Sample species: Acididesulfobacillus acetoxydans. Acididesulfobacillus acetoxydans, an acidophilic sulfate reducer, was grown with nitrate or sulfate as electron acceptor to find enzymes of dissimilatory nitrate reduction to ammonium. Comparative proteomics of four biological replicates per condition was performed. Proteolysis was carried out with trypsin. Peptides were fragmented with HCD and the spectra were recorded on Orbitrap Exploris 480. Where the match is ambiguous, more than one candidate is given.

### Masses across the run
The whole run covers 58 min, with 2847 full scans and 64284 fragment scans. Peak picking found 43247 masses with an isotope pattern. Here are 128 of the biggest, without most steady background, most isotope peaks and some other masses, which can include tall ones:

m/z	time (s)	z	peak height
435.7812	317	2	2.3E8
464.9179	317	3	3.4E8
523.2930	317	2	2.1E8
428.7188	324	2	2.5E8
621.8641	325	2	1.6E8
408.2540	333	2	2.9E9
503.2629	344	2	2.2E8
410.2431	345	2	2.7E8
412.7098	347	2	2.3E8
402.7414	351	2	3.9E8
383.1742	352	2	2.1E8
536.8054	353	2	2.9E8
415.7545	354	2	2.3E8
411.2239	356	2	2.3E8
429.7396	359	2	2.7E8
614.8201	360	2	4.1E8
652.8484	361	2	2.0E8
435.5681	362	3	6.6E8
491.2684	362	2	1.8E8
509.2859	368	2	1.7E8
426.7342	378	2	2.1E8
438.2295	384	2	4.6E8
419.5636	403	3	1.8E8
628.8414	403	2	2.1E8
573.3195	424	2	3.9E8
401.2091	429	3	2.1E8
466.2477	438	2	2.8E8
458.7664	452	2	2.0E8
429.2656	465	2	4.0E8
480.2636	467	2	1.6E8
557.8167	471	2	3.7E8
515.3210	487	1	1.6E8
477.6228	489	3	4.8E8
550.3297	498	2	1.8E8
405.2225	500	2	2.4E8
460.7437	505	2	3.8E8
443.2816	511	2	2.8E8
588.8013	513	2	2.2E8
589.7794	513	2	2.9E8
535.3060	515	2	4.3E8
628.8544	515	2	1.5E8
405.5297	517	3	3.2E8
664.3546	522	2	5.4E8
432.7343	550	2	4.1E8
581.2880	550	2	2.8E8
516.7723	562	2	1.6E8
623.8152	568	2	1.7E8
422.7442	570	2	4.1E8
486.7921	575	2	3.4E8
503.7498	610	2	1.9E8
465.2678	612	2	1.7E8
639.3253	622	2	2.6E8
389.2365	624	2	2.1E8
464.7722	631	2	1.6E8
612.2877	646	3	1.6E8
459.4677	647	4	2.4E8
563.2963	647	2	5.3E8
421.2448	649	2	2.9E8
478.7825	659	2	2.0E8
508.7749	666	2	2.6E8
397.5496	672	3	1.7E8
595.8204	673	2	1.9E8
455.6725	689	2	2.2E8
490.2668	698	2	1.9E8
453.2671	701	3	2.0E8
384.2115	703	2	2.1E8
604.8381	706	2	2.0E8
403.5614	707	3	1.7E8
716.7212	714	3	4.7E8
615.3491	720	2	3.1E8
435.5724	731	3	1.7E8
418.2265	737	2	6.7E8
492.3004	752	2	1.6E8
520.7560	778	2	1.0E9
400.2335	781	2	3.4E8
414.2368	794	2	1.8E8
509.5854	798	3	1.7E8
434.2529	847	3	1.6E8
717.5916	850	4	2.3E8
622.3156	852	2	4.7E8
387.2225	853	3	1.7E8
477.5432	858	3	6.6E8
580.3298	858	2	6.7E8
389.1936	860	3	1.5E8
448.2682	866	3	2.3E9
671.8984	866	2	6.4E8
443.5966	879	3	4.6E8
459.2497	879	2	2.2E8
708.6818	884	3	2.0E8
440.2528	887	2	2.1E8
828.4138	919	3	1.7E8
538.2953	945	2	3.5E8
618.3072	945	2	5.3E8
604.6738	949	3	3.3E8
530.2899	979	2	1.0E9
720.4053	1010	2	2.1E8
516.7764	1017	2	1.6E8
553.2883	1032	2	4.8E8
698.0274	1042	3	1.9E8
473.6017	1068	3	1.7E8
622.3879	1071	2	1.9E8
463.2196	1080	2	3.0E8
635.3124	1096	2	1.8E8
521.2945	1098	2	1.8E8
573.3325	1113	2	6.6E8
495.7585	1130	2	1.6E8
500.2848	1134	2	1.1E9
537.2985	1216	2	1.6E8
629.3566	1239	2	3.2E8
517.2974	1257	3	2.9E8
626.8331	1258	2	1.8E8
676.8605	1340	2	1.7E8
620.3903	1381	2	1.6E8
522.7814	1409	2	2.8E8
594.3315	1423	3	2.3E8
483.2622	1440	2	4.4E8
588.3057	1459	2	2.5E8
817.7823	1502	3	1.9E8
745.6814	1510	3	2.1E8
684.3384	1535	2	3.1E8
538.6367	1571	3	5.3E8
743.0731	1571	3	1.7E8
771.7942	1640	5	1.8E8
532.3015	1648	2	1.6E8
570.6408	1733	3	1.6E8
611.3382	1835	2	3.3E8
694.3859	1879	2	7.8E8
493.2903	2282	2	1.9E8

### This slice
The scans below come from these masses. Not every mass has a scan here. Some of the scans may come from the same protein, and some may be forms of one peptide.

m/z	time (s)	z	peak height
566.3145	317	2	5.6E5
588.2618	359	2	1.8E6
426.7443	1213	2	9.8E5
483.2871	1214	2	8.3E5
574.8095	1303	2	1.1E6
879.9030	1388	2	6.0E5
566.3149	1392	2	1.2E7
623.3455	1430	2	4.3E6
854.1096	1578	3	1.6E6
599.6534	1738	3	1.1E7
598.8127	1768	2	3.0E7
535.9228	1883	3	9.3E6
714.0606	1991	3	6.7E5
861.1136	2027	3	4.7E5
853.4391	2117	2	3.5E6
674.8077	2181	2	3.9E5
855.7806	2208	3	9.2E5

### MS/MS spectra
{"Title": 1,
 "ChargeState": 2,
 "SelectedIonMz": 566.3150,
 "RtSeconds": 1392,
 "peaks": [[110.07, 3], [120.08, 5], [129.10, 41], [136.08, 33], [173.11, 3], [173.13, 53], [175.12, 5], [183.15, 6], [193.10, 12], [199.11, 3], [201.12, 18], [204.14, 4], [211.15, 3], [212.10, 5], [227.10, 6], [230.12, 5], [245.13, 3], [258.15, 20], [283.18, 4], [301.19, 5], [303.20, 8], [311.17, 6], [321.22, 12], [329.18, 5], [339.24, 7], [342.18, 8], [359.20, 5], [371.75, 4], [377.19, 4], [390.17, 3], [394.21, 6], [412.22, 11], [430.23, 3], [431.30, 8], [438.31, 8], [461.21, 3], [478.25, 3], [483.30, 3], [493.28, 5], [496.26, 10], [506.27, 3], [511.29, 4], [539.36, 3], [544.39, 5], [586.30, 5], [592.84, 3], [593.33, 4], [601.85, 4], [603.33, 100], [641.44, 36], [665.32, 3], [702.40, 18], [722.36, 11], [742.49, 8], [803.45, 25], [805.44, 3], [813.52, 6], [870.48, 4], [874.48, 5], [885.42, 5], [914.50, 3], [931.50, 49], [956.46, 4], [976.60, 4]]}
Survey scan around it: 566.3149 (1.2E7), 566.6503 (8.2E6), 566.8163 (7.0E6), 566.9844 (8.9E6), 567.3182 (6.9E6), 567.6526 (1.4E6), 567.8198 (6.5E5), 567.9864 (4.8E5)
What it could be:
#1 SLGATVPFPSR 0.99
Protein: 3-hydroxyacyl-CoA dehydrogenase type-2 (DEACI_1945, A0A8S0WY48)
Ions assigned:
175.12,y(1)+
359.20,y(3)+
506.27,y(4)+
603.33,y(5)+
702.40,y(6)+
803.45,y(7)+
874.48,y(8)+
931.50,y(9)+
201.12,b(2)+
258.15,b(3)+
329.18,b(4)+
430.23,b(5)+
870.48,b(9)+
342.18,y(3)-NH3+
586.30,y(5)-NH3+
311.17,b(4)-H2O+
412.22,b(5)-H2O+
511.29,b(6)-H2O+
173.13,a(2)+
301.19,a(4)+
212.10,int. GAT-H2O
230.12,int. GAT
245.13,int. PF
120.08,imm F
Apparently also in the isolation window: GYKFPEYATPIKVGK [z=3] - y(2)+ 204.14, y(3)+ 303.20, y(4)+ 431.30, b(4)+ 496.26, y(6)+ 641.44, b(6)+ 722.36, y(7)+ 742.49, y(8)+ 813.52, b(7)+ 885.42, b(8)+ 956.46

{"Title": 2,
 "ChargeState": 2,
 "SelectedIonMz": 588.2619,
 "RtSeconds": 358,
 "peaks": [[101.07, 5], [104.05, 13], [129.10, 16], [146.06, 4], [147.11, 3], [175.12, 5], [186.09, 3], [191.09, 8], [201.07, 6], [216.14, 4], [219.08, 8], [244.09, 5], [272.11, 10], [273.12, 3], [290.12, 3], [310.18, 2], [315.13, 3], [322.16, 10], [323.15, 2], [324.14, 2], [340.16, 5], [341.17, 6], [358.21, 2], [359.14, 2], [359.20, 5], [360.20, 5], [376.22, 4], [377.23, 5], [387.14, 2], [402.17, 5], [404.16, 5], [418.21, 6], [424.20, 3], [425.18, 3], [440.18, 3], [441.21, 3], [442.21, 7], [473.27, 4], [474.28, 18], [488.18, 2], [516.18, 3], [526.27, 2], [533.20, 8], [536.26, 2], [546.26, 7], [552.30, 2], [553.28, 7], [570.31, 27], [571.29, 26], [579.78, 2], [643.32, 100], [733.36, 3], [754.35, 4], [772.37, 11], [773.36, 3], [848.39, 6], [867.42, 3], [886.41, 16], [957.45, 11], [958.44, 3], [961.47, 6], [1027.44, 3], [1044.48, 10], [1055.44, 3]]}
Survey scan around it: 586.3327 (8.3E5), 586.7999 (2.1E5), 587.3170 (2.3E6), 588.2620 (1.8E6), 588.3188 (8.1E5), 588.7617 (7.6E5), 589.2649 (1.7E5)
What it could be:
#1 MSANEPGAGGER 0.99
Protein: 3-hydroxyacyl-CoA dehydrogenase type-2 (DEACI_1945, A0A8S0WY48)
Ions assigned:
175.12,y(1)+
418.21,y(4)+
546.26,y(6)+
643.32,y(7)+
322.16,y(7)++
772.37,y(8)+
886.41,y(9)+
957.45,y(10)+
1044.48,y(11)+
219.08,b(2)+
290.12,b(3)+
404.16,b(4)+
533.20,b(5)+
754.35,y(8)-H2O+
1027.44,y(11)-NH3+
201.07,b(2)-H2O+
272.11,b(3)-H2O+
387.14,b(4)-NH3+
516.18,b(5)-NH3+
191.09,a(2)+
186.09,int. AN
244.09,int. NE
315.13,int. ANE
340.16,int. PGAGG
402.17,int. SANE
104.05,imm M

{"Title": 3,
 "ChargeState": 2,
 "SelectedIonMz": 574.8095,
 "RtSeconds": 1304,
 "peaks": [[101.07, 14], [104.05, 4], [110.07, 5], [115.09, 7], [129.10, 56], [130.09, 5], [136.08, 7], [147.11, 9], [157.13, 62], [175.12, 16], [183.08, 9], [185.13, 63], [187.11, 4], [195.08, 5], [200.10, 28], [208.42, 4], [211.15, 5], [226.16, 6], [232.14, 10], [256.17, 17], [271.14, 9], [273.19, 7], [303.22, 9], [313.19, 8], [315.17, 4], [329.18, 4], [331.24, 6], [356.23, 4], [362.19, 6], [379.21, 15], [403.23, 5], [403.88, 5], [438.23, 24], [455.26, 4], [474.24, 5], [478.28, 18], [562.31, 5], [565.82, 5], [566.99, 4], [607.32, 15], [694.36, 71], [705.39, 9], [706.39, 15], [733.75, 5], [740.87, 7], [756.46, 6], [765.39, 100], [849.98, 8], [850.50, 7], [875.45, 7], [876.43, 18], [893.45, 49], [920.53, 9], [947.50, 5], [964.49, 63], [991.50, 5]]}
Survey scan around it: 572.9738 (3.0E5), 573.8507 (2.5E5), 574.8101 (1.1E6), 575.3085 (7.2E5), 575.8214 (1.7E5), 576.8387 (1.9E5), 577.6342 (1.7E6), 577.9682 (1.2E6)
What it could be:
#1 ALAQASEVFGR 0.99
Protein: 3-hydroxyacyl-CoA dehydrogenase type-2 (DEACI_1945, A0A8S0WY48)
Ions assigned:
175.12,y(1)+
232.14,y(2)+
379.21,y(3)+
478.28,y(4)+
607.32,y(5)+
694.36,y(6)+
765.39,y(7)+
893.45,y(8)+
964.49,y(9)+
185.13,b(2)+
256.17,b(3)+
455.26,b(5)+
362.19,y(3)-NH3+
875.45,y(8)-H2O+
876.43,y(8)-NH3+
438.23,y(8)-H2O++
474.24,y(9)-NH3++
157.13,a(2)+
200.10,int. AQ
271.14,int. AQA
313.19,int. LAQ
101.07,imm Q

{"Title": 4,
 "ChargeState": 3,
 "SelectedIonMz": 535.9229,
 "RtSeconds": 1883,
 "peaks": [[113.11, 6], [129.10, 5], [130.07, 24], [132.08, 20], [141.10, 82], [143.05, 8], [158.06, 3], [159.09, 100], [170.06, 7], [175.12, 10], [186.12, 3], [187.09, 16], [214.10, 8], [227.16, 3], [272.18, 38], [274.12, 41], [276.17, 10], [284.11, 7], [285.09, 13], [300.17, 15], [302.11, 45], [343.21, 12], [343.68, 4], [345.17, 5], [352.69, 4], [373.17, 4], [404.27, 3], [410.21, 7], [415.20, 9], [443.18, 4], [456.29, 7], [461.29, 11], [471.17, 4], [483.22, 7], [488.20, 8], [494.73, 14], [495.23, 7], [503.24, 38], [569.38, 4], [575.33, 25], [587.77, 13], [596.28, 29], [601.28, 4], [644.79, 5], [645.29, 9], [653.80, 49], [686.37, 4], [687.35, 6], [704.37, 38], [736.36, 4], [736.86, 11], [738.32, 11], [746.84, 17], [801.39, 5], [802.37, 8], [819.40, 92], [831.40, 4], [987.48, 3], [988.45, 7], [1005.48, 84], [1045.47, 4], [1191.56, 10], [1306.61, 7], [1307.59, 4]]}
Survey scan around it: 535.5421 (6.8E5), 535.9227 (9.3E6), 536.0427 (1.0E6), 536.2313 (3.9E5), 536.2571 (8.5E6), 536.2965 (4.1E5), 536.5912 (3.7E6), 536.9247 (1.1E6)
What it could be:
#1 IWDWWDENGKTR 0.99
Protein: Sulfite reductase (NADPH) (DEACI_0668, A0A8S0W6P1)
Ions assigned:
175.12,y(1)+
276.17,y(2)+
404.27,y(3)+
461.29,y(4)+
575.33,y(5)+
704.37,y(6)+
352.69,y(6)++
819.40,y(7)+
410.21,y(7)++
1005.48,y(8)+
503.24,y(8)++
1191.56,y(9)+
596.28,y(9)++
653.80,y(10)++
746.84,y(11)++
300.17,b(2)+
415.20,b(3)+
601.28,b(4)+
686.37,y(6)-H2O+
687.35,y(6)-NH3+
343.68,y(6)-H2O++
801.39,y(7)-H2O+
802.37,y(7)-NH3+
988.45,y(8)-NH3+
494.73,y(8)-NH3++
587.77,y(9)-NH3++
644.79,y(10)-H2O++
645.29,y(10)-NH3++
738.32,y(11)-NH3++
272.18,a(2)+
186.12,int. GK
274.12,int. WD-CO
302.11,int. WD
345.17,int. WW-CO
373.17,int. WW
488.20,int. WDW
159.09,imm W

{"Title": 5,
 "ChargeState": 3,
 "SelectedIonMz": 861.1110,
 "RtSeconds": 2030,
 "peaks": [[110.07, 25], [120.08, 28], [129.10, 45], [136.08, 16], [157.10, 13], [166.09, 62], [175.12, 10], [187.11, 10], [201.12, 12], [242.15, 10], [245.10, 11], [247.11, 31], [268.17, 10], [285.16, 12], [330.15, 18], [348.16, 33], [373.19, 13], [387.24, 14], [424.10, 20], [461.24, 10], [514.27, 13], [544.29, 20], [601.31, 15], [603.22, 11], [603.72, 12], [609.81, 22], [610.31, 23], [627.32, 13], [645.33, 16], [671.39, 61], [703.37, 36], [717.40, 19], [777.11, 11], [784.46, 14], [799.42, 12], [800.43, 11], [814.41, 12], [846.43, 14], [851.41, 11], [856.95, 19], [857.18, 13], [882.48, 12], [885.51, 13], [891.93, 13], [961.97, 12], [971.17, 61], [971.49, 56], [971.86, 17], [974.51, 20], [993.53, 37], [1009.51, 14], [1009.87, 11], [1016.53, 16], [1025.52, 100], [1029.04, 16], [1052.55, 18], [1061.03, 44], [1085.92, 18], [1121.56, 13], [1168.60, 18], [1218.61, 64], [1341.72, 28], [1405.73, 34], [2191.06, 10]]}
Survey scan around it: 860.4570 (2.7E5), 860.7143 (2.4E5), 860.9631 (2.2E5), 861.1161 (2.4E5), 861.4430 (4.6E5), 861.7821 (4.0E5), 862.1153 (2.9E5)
What it could be:
#1 VM[+15.9949]TIAPGLFETPM[+15.9949]FETLPEAARK 0.90
Protein: 3-hydroxyacyl-CoA dehydrogenase type-2 (DEACI_1945, A0A8S0WY48)
Ions assigned:
671.39,y(6)+
784.46,y(7)+
885.51,y(8)+
1405.73,y(12)+
703.37,y(12)++
891.93,y(15)++
1025.52,y(18)++
1061.03,y(19)++
247.11,b(2)+
348.16,b(3)+
461.24,b(4)+
129.10,y(1)-H2O+
1341.72,y(12)-CH4SO+
1016.53,y(18)-H2O++
1029.04,y(19)-CH4SO++
330.15,b(3)-H2O+
514.27,b(5)-H2O+
268.17,int. PGL
120.08,imm F

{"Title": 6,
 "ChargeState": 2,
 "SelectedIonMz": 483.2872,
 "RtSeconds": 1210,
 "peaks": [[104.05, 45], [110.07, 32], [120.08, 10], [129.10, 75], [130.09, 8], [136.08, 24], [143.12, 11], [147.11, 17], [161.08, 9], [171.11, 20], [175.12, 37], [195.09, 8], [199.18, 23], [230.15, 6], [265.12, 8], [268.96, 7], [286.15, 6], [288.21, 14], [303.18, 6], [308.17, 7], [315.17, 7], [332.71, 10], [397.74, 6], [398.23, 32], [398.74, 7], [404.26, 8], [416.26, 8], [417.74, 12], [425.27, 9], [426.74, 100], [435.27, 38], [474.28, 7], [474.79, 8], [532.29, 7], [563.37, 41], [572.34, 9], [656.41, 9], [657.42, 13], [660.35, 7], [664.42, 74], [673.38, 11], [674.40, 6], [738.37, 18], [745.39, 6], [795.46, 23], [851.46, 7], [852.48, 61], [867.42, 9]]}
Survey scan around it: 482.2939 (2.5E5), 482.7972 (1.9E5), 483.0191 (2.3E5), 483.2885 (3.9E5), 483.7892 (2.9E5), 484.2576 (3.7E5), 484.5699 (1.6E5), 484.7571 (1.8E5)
What it could be:
#1 LGMTKFLR 0.99
Protein: Sulfite reductase (NADPH) (DEACI_0668, A0A8S0W6P1)
Ions assigned:
175.12,y(1)+
288.21,y(2)+
435.27,y(3)+
563.37,y(4)+
664.42,y(5)+
332.71,y(5)++
795.46,y(6)+
398.23,y(6)++
852.48,y(7)+
426.74,y(7)++
171.11,b(2)+
417.74,y(7)-H2O++
660.35,b(6)-H2O+
143.12,a(2)+
474.28,prec-H2O++
230.15,int. TK
104.05,imm M
120.08,imm F
474.79,prec-H2O++ M+1

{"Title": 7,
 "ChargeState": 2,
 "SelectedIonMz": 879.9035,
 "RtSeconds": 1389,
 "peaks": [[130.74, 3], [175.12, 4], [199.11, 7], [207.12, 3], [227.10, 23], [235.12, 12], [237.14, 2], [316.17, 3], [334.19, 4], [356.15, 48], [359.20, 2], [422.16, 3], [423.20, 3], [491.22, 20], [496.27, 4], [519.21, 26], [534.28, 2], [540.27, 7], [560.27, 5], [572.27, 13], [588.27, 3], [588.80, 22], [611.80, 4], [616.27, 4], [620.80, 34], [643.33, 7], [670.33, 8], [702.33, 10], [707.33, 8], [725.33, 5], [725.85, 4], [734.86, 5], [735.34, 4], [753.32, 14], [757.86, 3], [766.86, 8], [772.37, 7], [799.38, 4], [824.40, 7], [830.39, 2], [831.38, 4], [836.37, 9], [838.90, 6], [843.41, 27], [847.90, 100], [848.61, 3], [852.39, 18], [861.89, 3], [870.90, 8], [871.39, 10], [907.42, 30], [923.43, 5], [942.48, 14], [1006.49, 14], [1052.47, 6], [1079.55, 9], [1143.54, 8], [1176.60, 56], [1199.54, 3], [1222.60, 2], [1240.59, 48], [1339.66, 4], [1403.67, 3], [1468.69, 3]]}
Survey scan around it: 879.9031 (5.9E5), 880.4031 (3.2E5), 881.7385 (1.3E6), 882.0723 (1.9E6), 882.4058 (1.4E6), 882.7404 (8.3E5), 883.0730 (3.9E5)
What it could be:
#1 PEEYPHVAEFHTM[+15.9949]R 0.99
Protein: Sulfite reductase (NADPH) (DEACI_0668, A0A8S0W6P1)
Ions assigned:
175.12,y(1)+
423.20,y(3)+
560.27,y(4)+
707.33,y(5)+
836.37,y(6)+
907.42,y(7)+
1006.49,y(8)+
1143.54,y(9)+
572.27,y(9)++
1240.59,y(10)+
620.80,y(10)++
1403.67,y(11)+
702.33,y(11)++
766.86,y(12)++
831.38,y(13)++
227.10,b(2)+
356.15,b(3)+
519.21,b(4)+
616.27,b(5)+
753.32,b(6)+
852.39,b(7)+
923.43,b(8)+
1052.47,b(9)+
1199.54,b(10)+
359.20,y(3)-CH4SO+
496.27,y(4)-CH4SO+
643.33,y(5)-CH4SO+
772.37,y(6)-CH4SO+
843.41,y(7)-CH4SO+
942.48,y(8)-CH4SO+
1079.55,y(9)-CH4SO+
540.27,y(9)-CH4SO++
1176.60,y(10)-CH4SO+
1222.60,y(10)-H2O+
588.80,y(10)-CH4SO++
611.80,y(10)-H2O++
1339.66,y(11)-CH4SO+
670.33,y(11)-CH4SO++
734.86,y(12)-CH4SO++
757.86,y(12)-H2O++
799.38,y(13)-CH4SO++
199.11,a(2)+
491.22,a(4)+
588.27,a(5)+
725.33,a(6)+
824.40,a(7)+
847.90,prec-CH4SO++
870.90,prec-H2O++
871.39,prec-NH3++
207.12,int. PH-CO
235.12,int. PH
237.14,int. HV
334.19,int. PHV
422.16,int. EEY

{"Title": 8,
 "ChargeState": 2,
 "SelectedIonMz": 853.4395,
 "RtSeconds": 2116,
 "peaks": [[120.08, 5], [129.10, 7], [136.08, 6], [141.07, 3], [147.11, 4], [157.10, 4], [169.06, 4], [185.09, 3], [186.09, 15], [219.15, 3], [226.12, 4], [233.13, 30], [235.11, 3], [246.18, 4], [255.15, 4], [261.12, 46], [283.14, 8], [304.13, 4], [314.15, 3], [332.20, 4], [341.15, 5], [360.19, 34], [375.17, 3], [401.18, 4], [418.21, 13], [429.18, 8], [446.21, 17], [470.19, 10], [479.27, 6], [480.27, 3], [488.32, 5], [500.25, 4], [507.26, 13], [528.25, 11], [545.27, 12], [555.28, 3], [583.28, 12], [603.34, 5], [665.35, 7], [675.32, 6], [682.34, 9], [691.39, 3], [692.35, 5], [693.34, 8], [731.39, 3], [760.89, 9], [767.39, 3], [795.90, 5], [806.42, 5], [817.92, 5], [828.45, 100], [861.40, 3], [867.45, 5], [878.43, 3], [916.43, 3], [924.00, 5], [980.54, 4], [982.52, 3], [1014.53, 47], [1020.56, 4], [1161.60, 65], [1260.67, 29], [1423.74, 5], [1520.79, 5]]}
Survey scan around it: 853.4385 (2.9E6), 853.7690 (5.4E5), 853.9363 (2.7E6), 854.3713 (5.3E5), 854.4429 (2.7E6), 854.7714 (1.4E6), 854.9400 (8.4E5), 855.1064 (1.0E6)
What it could be:
#1 ANPYVFWPQDEIVK 0.99
Protein: Sulfite reductase (NADPH) (DEACI_0668, A0A8S0W6P1)
Ions assigned:
147.11,y(1)+
246.18,y(2)+
488.32,y(4)+
603.34,y(5)+
731.39,y(6)+
828.45,y(7)+
1014.53,y(8)+
1161.60,y(9)+
1260.67,y(10)+
1423.74,y(11)+
1520.79,y(12)+
760.89,y(12)++
817.92,y(13)++
186.09,b(2)+
283.14,b(3)+
446.21,b(4)+
545.27,b(5)+
692.35,b(6)+
878.43,b(7)+
129.10,y(1)-H2O+
169.06,b(2)-NH3+
429.18,b(4)-NH3+
528.25,b(5)-NH3+
675.32,b(6)-NH3+
861.40,b(7)-NH3+
255.15,a(3)+
418.21,a(4)+
226.12,int. PQ
233.13,int. PY-CO
261.12,int. PY
341.15,int. PQD
360.19,int. PYV
375.17,int. NPY
470.19,int. PQDE
507.26,int. PYVF
583.28,int. PQDEI
682.34,int. PQDEIV
693.34,int. PYVFW
120.08,imm F
136.08,imm Y

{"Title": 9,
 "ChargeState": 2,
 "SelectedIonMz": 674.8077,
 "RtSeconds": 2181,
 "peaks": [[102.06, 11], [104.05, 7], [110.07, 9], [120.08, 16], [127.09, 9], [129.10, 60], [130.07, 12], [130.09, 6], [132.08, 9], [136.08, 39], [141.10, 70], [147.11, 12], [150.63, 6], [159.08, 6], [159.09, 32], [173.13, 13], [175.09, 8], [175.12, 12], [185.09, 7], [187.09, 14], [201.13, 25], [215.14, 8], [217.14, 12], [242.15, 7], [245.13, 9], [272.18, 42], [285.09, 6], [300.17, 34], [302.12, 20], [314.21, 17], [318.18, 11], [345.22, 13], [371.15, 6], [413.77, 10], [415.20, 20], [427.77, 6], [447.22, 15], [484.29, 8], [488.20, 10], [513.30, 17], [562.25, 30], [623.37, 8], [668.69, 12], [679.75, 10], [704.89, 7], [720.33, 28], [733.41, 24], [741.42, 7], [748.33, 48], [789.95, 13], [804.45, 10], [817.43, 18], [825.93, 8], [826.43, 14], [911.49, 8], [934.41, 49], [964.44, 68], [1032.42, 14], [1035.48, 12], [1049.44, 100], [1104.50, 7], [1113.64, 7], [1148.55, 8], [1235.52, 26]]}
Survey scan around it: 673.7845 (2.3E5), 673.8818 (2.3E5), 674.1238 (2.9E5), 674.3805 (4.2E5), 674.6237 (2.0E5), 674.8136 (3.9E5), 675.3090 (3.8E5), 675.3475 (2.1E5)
Compared with scan 4, this peptide measures about 257.15 Da lighter. The peaks in common include scan 4's b(2)+ and b(3)+. Shifted by that mass: that scan's y(3)+ to 147.11 (y(1)+ here), y(5)+ to 318.18 (y(3)+ here), y(6)+ to 447.22 (y(4)+ here), y(7)+ to 562.25 (y(5)+ here), y(8)+ to 748.33 (y(6)+ here).
What it could be:
#1 IWDWWDENGK 0.99
Protein: Sulfite reductase (NADPH) (DEACI_0668, A0A8S0W6P1)
Ions assigned:
147.11,y(1)+
318.18,y(3)+
447.22,y(4)+
562.25,y(5)+
748.33,y(6)+
934.41,y(7)+
1049.44,y(8)+
1235.52,y(9)+
300.17,b(2)+
415.20,b(3)+
129.10,y(1)-H2O+
130.09,y(1)-NH3+
1032.42,y(8)-NH3+
272.18,a(2)+
488.20,int. WDW
102.06,imm E
159.09,imm W

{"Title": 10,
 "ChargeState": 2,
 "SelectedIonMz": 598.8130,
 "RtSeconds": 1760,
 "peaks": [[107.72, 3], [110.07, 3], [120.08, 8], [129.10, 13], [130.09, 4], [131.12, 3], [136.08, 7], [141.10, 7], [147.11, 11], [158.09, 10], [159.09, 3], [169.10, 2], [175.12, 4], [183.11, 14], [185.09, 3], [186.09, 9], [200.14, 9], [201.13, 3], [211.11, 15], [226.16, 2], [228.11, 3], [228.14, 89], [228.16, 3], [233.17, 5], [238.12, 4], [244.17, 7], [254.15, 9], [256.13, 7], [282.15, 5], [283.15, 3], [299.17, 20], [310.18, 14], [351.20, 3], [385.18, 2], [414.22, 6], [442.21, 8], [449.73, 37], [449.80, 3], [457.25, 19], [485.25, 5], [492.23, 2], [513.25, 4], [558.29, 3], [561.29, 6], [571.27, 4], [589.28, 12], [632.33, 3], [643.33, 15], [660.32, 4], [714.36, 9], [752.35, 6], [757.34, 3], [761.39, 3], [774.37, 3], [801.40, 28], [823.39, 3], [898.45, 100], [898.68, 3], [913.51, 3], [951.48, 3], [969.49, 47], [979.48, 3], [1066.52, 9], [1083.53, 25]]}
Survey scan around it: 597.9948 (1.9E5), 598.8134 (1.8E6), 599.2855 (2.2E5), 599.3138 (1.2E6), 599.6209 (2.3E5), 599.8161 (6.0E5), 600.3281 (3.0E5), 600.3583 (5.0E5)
What it could be:
#1 INAPSAWFYK 0.99
Protein: Sulfite reductase (NADPH) (DEACI_0668, A0A8S0W6P1)
Ions assigned:
147.11,y(1)+
310.18,y(2)+
457.25,y(3)+
643.33,y(4)+
714.36,y(5)+
801.40,y(6)+
898.45,y(7)+
449.73,y(7)++
969.49,y(8)+
485.25,y(8)++
1083.53,y(9)+
228.14,b(2)+
299.17,b(3)+
129.10,y(1)-H2O+
130.09,y(1)-NH3+
951.48,y(8)-H2O+
211.11,b(2)-NH3+
282.15,b(3)-NH3+
200.14,a(2)+
141.10,int. AP-CO
158.09,int. NA-CO
169.10,int. AP
185.09,int. PS
186.09,int. NA
238.12,int. APS-H2O
256.13,int. APS
442.21,int. PSAW
492.23,int. SAWF
589.28,int. PSAWF
752.35,int. PSAWFY
120.08,imm F
136.08,imm Y
159.09,imm W

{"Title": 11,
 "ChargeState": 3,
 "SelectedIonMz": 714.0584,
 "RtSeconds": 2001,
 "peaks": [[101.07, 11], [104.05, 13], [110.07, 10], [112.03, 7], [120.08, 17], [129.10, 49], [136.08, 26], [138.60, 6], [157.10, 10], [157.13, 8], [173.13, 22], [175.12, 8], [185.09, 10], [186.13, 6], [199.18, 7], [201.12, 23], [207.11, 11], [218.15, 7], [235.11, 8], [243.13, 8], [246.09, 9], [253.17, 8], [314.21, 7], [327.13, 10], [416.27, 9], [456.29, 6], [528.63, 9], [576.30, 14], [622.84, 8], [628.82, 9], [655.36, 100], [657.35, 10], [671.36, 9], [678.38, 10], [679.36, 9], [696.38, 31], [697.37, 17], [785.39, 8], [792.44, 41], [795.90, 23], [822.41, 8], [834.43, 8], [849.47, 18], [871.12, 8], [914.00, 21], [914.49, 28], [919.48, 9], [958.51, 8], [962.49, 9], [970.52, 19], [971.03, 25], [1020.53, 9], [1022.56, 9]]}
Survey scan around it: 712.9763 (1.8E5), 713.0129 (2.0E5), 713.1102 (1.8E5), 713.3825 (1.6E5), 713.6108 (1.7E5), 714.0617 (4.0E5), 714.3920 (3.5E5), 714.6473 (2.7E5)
What it could be:
#1 SIIENPMLNGGTIRLDGAIR 0.90
Protein: 3-hydroxyacyl-CoA dehydrogenase type-2 (DEACI_1945, A0A8S0WY48)
Ions assigned:
175.12,y(1)+
416.27,y(4)+
678.38,y(13)++
792.44,y(15)++
849.47,y(16)++
914.00,y(17)++
970.52,y(18)++
201.12,b(2)+
314.21,b(3)+
785.39,b(7)+
173.13,a(2)+
104.05,imm M
971.03,y(18)++ M+1

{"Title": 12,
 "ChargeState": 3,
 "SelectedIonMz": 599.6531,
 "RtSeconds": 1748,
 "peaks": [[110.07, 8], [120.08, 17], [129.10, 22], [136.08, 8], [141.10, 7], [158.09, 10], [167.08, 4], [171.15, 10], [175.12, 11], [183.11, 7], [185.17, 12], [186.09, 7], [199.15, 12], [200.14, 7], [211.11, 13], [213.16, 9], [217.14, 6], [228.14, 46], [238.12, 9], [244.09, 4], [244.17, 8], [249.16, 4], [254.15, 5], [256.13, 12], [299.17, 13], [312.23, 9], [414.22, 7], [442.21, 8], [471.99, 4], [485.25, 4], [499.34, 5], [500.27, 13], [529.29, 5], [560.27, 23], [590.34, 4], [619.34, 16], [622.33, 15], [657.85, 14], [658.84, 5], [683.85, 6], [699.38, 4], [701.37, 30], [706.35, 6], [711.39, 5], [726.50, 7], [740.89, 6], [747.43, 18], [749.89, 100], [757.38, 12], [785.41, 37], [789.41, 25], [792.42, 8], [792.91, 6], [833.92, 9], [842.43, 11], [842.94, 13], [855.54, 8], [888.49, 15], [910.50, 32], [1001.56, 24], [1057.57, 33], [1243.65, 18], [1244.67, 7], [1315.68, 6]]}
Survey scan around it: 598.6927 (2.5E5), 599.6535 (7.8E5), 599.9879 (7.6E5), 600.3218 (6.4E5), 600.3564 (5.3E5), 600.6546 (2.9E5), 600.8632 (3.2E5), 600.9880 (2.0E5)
Against scan 10, this peptide measures about 600.33 Da heavier. The peaks in common include that scan's b(2)+ and b(3)+. Shifted by that mass, divided by the ion's charge: scan 10's y(1)+ to 747.43 (y(6)+ here), y(2)+ to 910.50 (y(7)+ here), y(3)+ to 1057.57 (y(8)+ here), y(4)+ to 1243.65 (y(9)+ here), y(7)++ to 749.89 (y(12)++ here).
What it could be:
#1 INAPSAWFYKTETLR 0.99
Protein: Sulfite reductase (NADPH) (DEACI_0668, A0A8S0W6P1)
Ions assigned:
175.12,y(1)+
619.34,y(5)+
747.43,y(6)+
910.50,y(7)+
1057.57,y(8)+
529.29,y(8)++
1243.65,y(9)+
622.33,y(9)++
657.85,y(10)++
701.37,y(11)++
749.89,y(12)++
500.27,y(12)+++
785.41,y(13)++
842.43,y(14)++
228.14,b(2)+
299.17,b(3)+
158.09,y(1)-NH3+
740.89,y(12)-H2O++
833.92,y(14)-NH3++
211.11,b(2)-NH3+
200.14,a(2)+
186.09,int. NA
238.12,int. APS-H2O
256.13,int. APS
442.21,int. PSAW
120.08,imm F
136.08,imm Y
842.94,y(14)++ M+1
Apparently also in the isolation window: VVLVDTDIGLR [z=2] - b(2)+ 199.15, b(3)+ 312.23, y(7)+ 789.41, y(8)+ 888.49, y(9)+ 1001.56

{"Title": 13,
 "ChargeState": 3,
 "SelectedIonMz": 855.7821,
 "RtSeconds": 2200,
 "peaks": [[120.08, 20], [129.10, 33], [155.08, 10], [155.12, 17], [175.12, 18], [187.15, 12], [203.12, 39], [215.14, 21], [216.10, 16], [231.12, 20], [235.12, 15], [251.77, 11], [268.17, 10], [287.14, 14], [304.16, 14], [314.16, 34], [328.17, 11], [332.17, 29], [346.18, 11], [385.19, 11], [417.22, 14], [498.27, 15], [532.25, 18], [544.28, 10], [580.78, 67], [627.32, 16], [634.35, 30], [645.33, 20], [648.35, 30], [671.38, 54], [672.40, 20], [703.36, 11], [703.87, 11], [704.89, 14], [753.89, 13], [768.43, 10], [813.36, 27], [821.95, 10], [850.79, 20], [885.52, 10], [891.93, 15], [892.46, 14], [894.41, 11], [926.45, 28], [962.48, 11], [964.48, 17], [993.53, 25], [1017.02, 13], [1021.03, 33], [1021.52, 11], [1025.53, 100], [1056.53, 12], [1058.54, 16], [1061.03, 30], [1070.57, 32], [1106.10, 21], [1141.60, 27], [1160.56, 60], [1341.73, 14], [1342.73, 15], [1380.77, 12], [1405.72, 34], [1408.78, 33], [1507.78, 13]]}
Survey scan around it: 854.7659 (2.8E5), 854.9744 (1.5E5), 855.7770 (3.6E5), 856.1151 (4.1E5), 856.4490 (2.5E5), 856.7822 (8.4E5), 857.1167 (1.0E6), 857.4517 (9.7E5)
Relative to scan 5, this peptide measures about 15.99 Da lighter. Recurring here: that scan's y(6)+, y(8)+, y(12)+, y(12)++, y(15)++, y(18)++ and y(19)++. Moved by the same mass: scan 5's b(3)+ to 332.17.
What it could be:
#1 VMTIAPGLFETPM[+15.9949]FETLPEAARK 0.90
Protein: 3-hydroxyacyl-CoA dehydrogenase type-2 (DEACI_1945, A0A8S0WY48)
Ions assigned:
671.38,y(6)+
885.52,y(8)+
1405.72,y(12)+
703.36,y(12)++
753.89,y(13)++
891.93,y(15)++
1025.53,y(18)++
1061.03,y(19)++
231.12,b(2)+
332.17,b(3)+
129.10,y(1)-H2O+
993.53,y(18)-CH4SO++
1017.02,y(18)-NH3++
314.16,b(3)-H2O+
498.27,b(5)-H2O+
203.12,a(2)+
304.16,a(3)+
268.17,int. PGL
346.18,int. MTI
417.22,int. MTIA
544.28,int. PGLFE
120.08,imm F

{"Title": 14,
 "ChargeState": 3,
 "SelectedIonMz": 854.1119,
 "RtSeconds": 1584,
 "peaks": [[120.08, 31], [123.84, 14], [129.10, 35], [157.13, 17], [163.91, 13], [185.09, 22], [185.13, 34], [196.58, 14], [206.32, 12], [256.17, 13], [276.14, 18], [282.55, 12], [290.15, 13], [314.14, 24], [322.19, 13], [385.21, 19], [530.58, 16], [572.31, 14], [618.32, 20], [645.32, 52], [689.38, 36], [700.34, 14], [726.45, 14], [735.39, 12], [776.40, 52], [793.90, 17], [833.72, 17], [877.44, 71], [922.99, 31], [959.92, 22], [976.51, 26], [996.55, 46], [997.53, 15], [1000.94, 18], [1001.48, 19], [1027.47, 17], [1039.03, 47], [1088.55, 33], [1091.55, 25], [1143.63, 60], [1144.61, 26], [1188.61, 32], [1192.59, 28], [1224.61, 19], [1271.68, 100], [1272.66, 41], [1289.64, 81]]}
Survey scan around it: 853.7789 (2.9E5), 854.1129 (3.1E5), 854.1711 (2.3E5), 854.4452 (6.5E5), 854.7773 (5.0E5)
What it could be:
#1 LAAEVGDRALFQPTDVTSAESVQR 0.99
Protein: 3-hydroxyacyl-CoA dehydrogenase type-2 (DEACI_1945, A0A8S0WY48)
Ions assigned:
618.32,y(5)+
776.40,y(7)+
877.44,y(8)+
976.51,y(9)+
1091.55,y(10)+
1192.59,y(11)+
1289.64,y(12)+
645.32,y(12)++
1039.03,y(19)++
1088.55,y(20)++
1188.61,y(22)++
185.13,b(2)+
256.17,b(3)+
385.21,b(4)+
996.55,b(10)+
1143.63,b(11)+
572.31,b(11)++
1271.68,b(12)+
735.39,b(14)++
700.34,y(13)-H2O++
157.13,a(2)+
276.14,int. FQ
314.14,int. PTD
120.08,imm F

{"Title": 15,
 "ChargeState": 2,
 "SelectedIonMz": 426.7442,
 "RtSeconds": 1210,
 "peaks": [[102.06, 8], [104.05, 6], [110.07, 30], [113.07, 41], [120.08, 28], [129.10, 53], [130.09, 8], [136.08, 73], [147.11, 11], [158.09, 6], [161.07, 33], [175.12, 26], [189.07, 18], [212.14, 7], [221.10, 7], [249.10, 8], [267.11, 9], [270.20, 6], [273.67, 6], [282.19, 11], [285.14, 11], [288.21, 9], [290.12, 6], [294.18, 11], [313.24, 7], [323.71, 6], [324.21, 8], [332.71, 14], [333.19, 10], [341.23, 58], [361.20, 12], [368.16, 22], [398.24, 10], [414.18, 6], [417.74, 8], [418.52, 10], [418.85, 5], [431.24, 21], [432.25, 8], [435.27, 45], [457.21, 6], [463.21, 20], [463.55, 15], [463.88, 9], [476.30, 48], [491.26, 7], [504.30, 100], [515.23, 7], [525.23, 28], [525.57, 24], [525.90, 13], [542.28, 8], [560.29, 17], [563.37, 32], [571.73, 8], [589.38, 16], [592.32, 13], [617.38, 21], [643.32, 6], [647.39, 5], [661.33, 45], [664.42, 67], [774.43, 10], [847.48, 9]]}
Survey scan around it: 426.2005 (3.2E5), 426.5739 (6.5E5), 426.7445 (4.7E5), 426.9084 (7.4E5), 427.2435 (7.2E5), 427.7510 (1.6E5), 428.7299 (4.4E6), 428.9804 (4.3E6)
Against scan 6, this peptide measures about 113.09 Da lighter. The two peak together, so the shorter may have broken off the longer in the ion source. Recurring here: scan 6's y(1)+, y(2)+, y(3)+, y(4)+, y(5)+, y(5)++ and y(6)++.
What it could be:
#1 GMTKFLR 0.99
Protein: Sulfite reductase (NADPH) (DEACI_0668, A0A8S0W6P1)
Ions assigned:
175.12,y(1)+
288.21,y(2)+
435.27,y(3)+
563.37,y(4)+
282.19,y(4)++
664.42,y(5)+
332.71,y(5)++
398.24,y(6)++
189.07,b(2)+
290.12,b(3)+
158.09,y(1)-NH3+
273.67,y(4)-NH3++
647.39,y(5)-NH3+
323.71,y(5)-H2O++
161.07,a(2)+
417.74,prec-H2O++
104.05,imm M
120.08,imm F

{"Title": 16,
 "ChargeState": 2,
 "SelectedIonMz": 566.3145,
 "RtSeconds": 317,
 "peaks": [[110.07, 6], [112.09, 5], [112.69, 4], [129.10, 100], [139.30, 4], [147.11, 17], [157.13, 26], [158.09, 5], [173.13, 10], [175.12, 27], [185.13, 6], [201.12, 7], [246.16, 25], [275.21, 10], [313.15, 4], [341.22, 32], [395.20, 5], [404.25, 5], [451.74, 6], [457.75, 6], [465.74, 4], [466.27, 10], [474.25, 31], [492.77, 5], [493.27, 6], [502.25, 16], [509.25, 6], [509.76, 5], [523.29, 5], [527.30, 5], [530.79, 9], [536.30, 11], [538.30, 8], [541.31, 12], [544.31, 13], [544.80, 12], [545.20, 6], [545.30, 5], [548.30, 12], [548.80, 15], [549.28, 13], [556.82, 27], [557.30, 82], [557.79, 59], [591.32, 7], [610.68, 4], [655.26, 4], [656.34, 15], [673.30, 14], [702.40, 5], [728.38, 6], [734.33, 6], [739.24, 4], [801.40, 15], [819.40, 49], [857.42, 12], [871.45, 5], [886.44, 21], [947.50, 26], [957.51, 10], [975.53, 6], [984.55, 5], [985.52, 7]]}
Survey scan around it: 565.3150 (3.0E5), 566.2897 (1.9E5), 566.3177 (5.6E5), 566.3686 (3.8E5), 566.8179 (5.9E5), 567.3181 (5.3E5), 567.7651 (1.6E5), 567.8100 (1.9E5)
What it could be:
#1 ALKYDHEKK 0.99
Protein: Sulfite reductase (NADPH) (DEACI_0668, A0A8S0W6P1)
Ions assigned:
147.11,y(1)+
275.21,y(2)+
404.25,y(3)+
541.31,y(4)+
656.34,y(5)+
819.40,y(6)+
947.50,y(7)+
474.25,y(7)++
530.79,y(8)++
185.13,b(2)+
591.32,b(5)+
728.38,b(6)+
857.42,b(7)+
985.52,b(8)+
493.27,b(8)++
129.10,y(1)-H2O+
801.40,y(6)-H2O+
465.74,y(7)-NH3++
157.13,a(2)+
395.20,int. HEK
110.07,imm H

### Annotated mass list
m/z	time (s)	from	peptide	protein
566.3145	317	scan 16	ALKYDHEKK	Sulfite reductase (NADPH) (A0A8S0W6P1)
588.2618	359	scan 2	MSANEPGAGGER	3-hydroxyacyl-CoA dehydrogenase type-2 (A0A8S0WY48)
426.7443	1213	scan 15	GMTKFLR	Sulfite reductase (NADPH) (A0A8S0W6P1)
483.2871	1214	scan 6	LGMTKFLR	Sulfite reductase (NADPH) (A0A8S0W6P1)
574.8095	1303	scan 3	ALAQASEVFGR	3-hydroxyacyl-CoA dehydrogenase type-2 (A0A8S0WY48)
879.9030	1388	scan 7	PEEYPHVAEFHTM[+15.9949]R	Sulfite reductase (NADPH) (A0A8S0W6P1)
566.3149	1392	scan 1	SLGATVPFPSR	3-hydroxyacyl-CoA dehydrogenase type-2 (A0A8S0WY48)
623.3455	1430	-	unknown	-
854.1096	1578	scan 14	LAAEVGDRALFQPTDVTSAESVQR	3-hydroxyacyl-CoA dehydrogenase type-2 (A0A8S0WY48)
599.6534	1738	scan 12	INAPSAWFYKTETLR	Sulfite reductase (NADPH) (A0A8S0W6P1)
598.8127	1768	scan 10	INAPSAWFYK	Sulfite reductase (NADPH) (A0A8S0W6P1)
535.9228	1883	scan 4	IWDWWDENGKTR	Sulfite reductase (NADPH) (A0A8S0W6P1)
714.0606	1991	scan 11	SIIENPMLNGGTIRLDGAIR	3-hydroxyacyl-CoA dehydrogenase type-2 (A0A8S0WY48)
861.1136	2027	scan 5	VM[+15.9949]TIAPGLFETPM[+15.9949]FETLPEAARK	3-hydroxyacyl-CoA dehydrogenase type-2 (A0A8S0WY48)
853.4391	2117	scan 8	ANPYVFWPQDEIVK	Sulfite reductase (NADPH) (A0A8S0W6P1)
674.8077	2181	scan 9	IWDWWDENGK	Sulfite reductase (NADPH) (A0A8S0W6P1)
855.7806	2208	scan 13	VMTIAPGLFETPM[+15.9949]FETLPEAARK	3-hydroxyacyl-CoA dehydrogenase type-2 (A0A8S0WY48)

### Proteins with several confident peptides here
- Scans 1, 2, 3, 5, 11, 13 and 14: 6 peptides of 3-hydroxyacyl-CoA dehydrogenase type-2 (DEACI_1945, A0A8S0WY48). These scans cover residues 45-79, 129-140, 186-219 and 232-251 of its 255 residues.
- Scans 4, 6, 7, 8, 9, 10, 12, 15 and 16: 9 peptides of Sulfite reductase (NADPH) (DEACI_0668, A0A8S0W6P1). These scans cover residues 75-103, 259-267, 338-349, 359-366 and 382-395 of its 395 residues.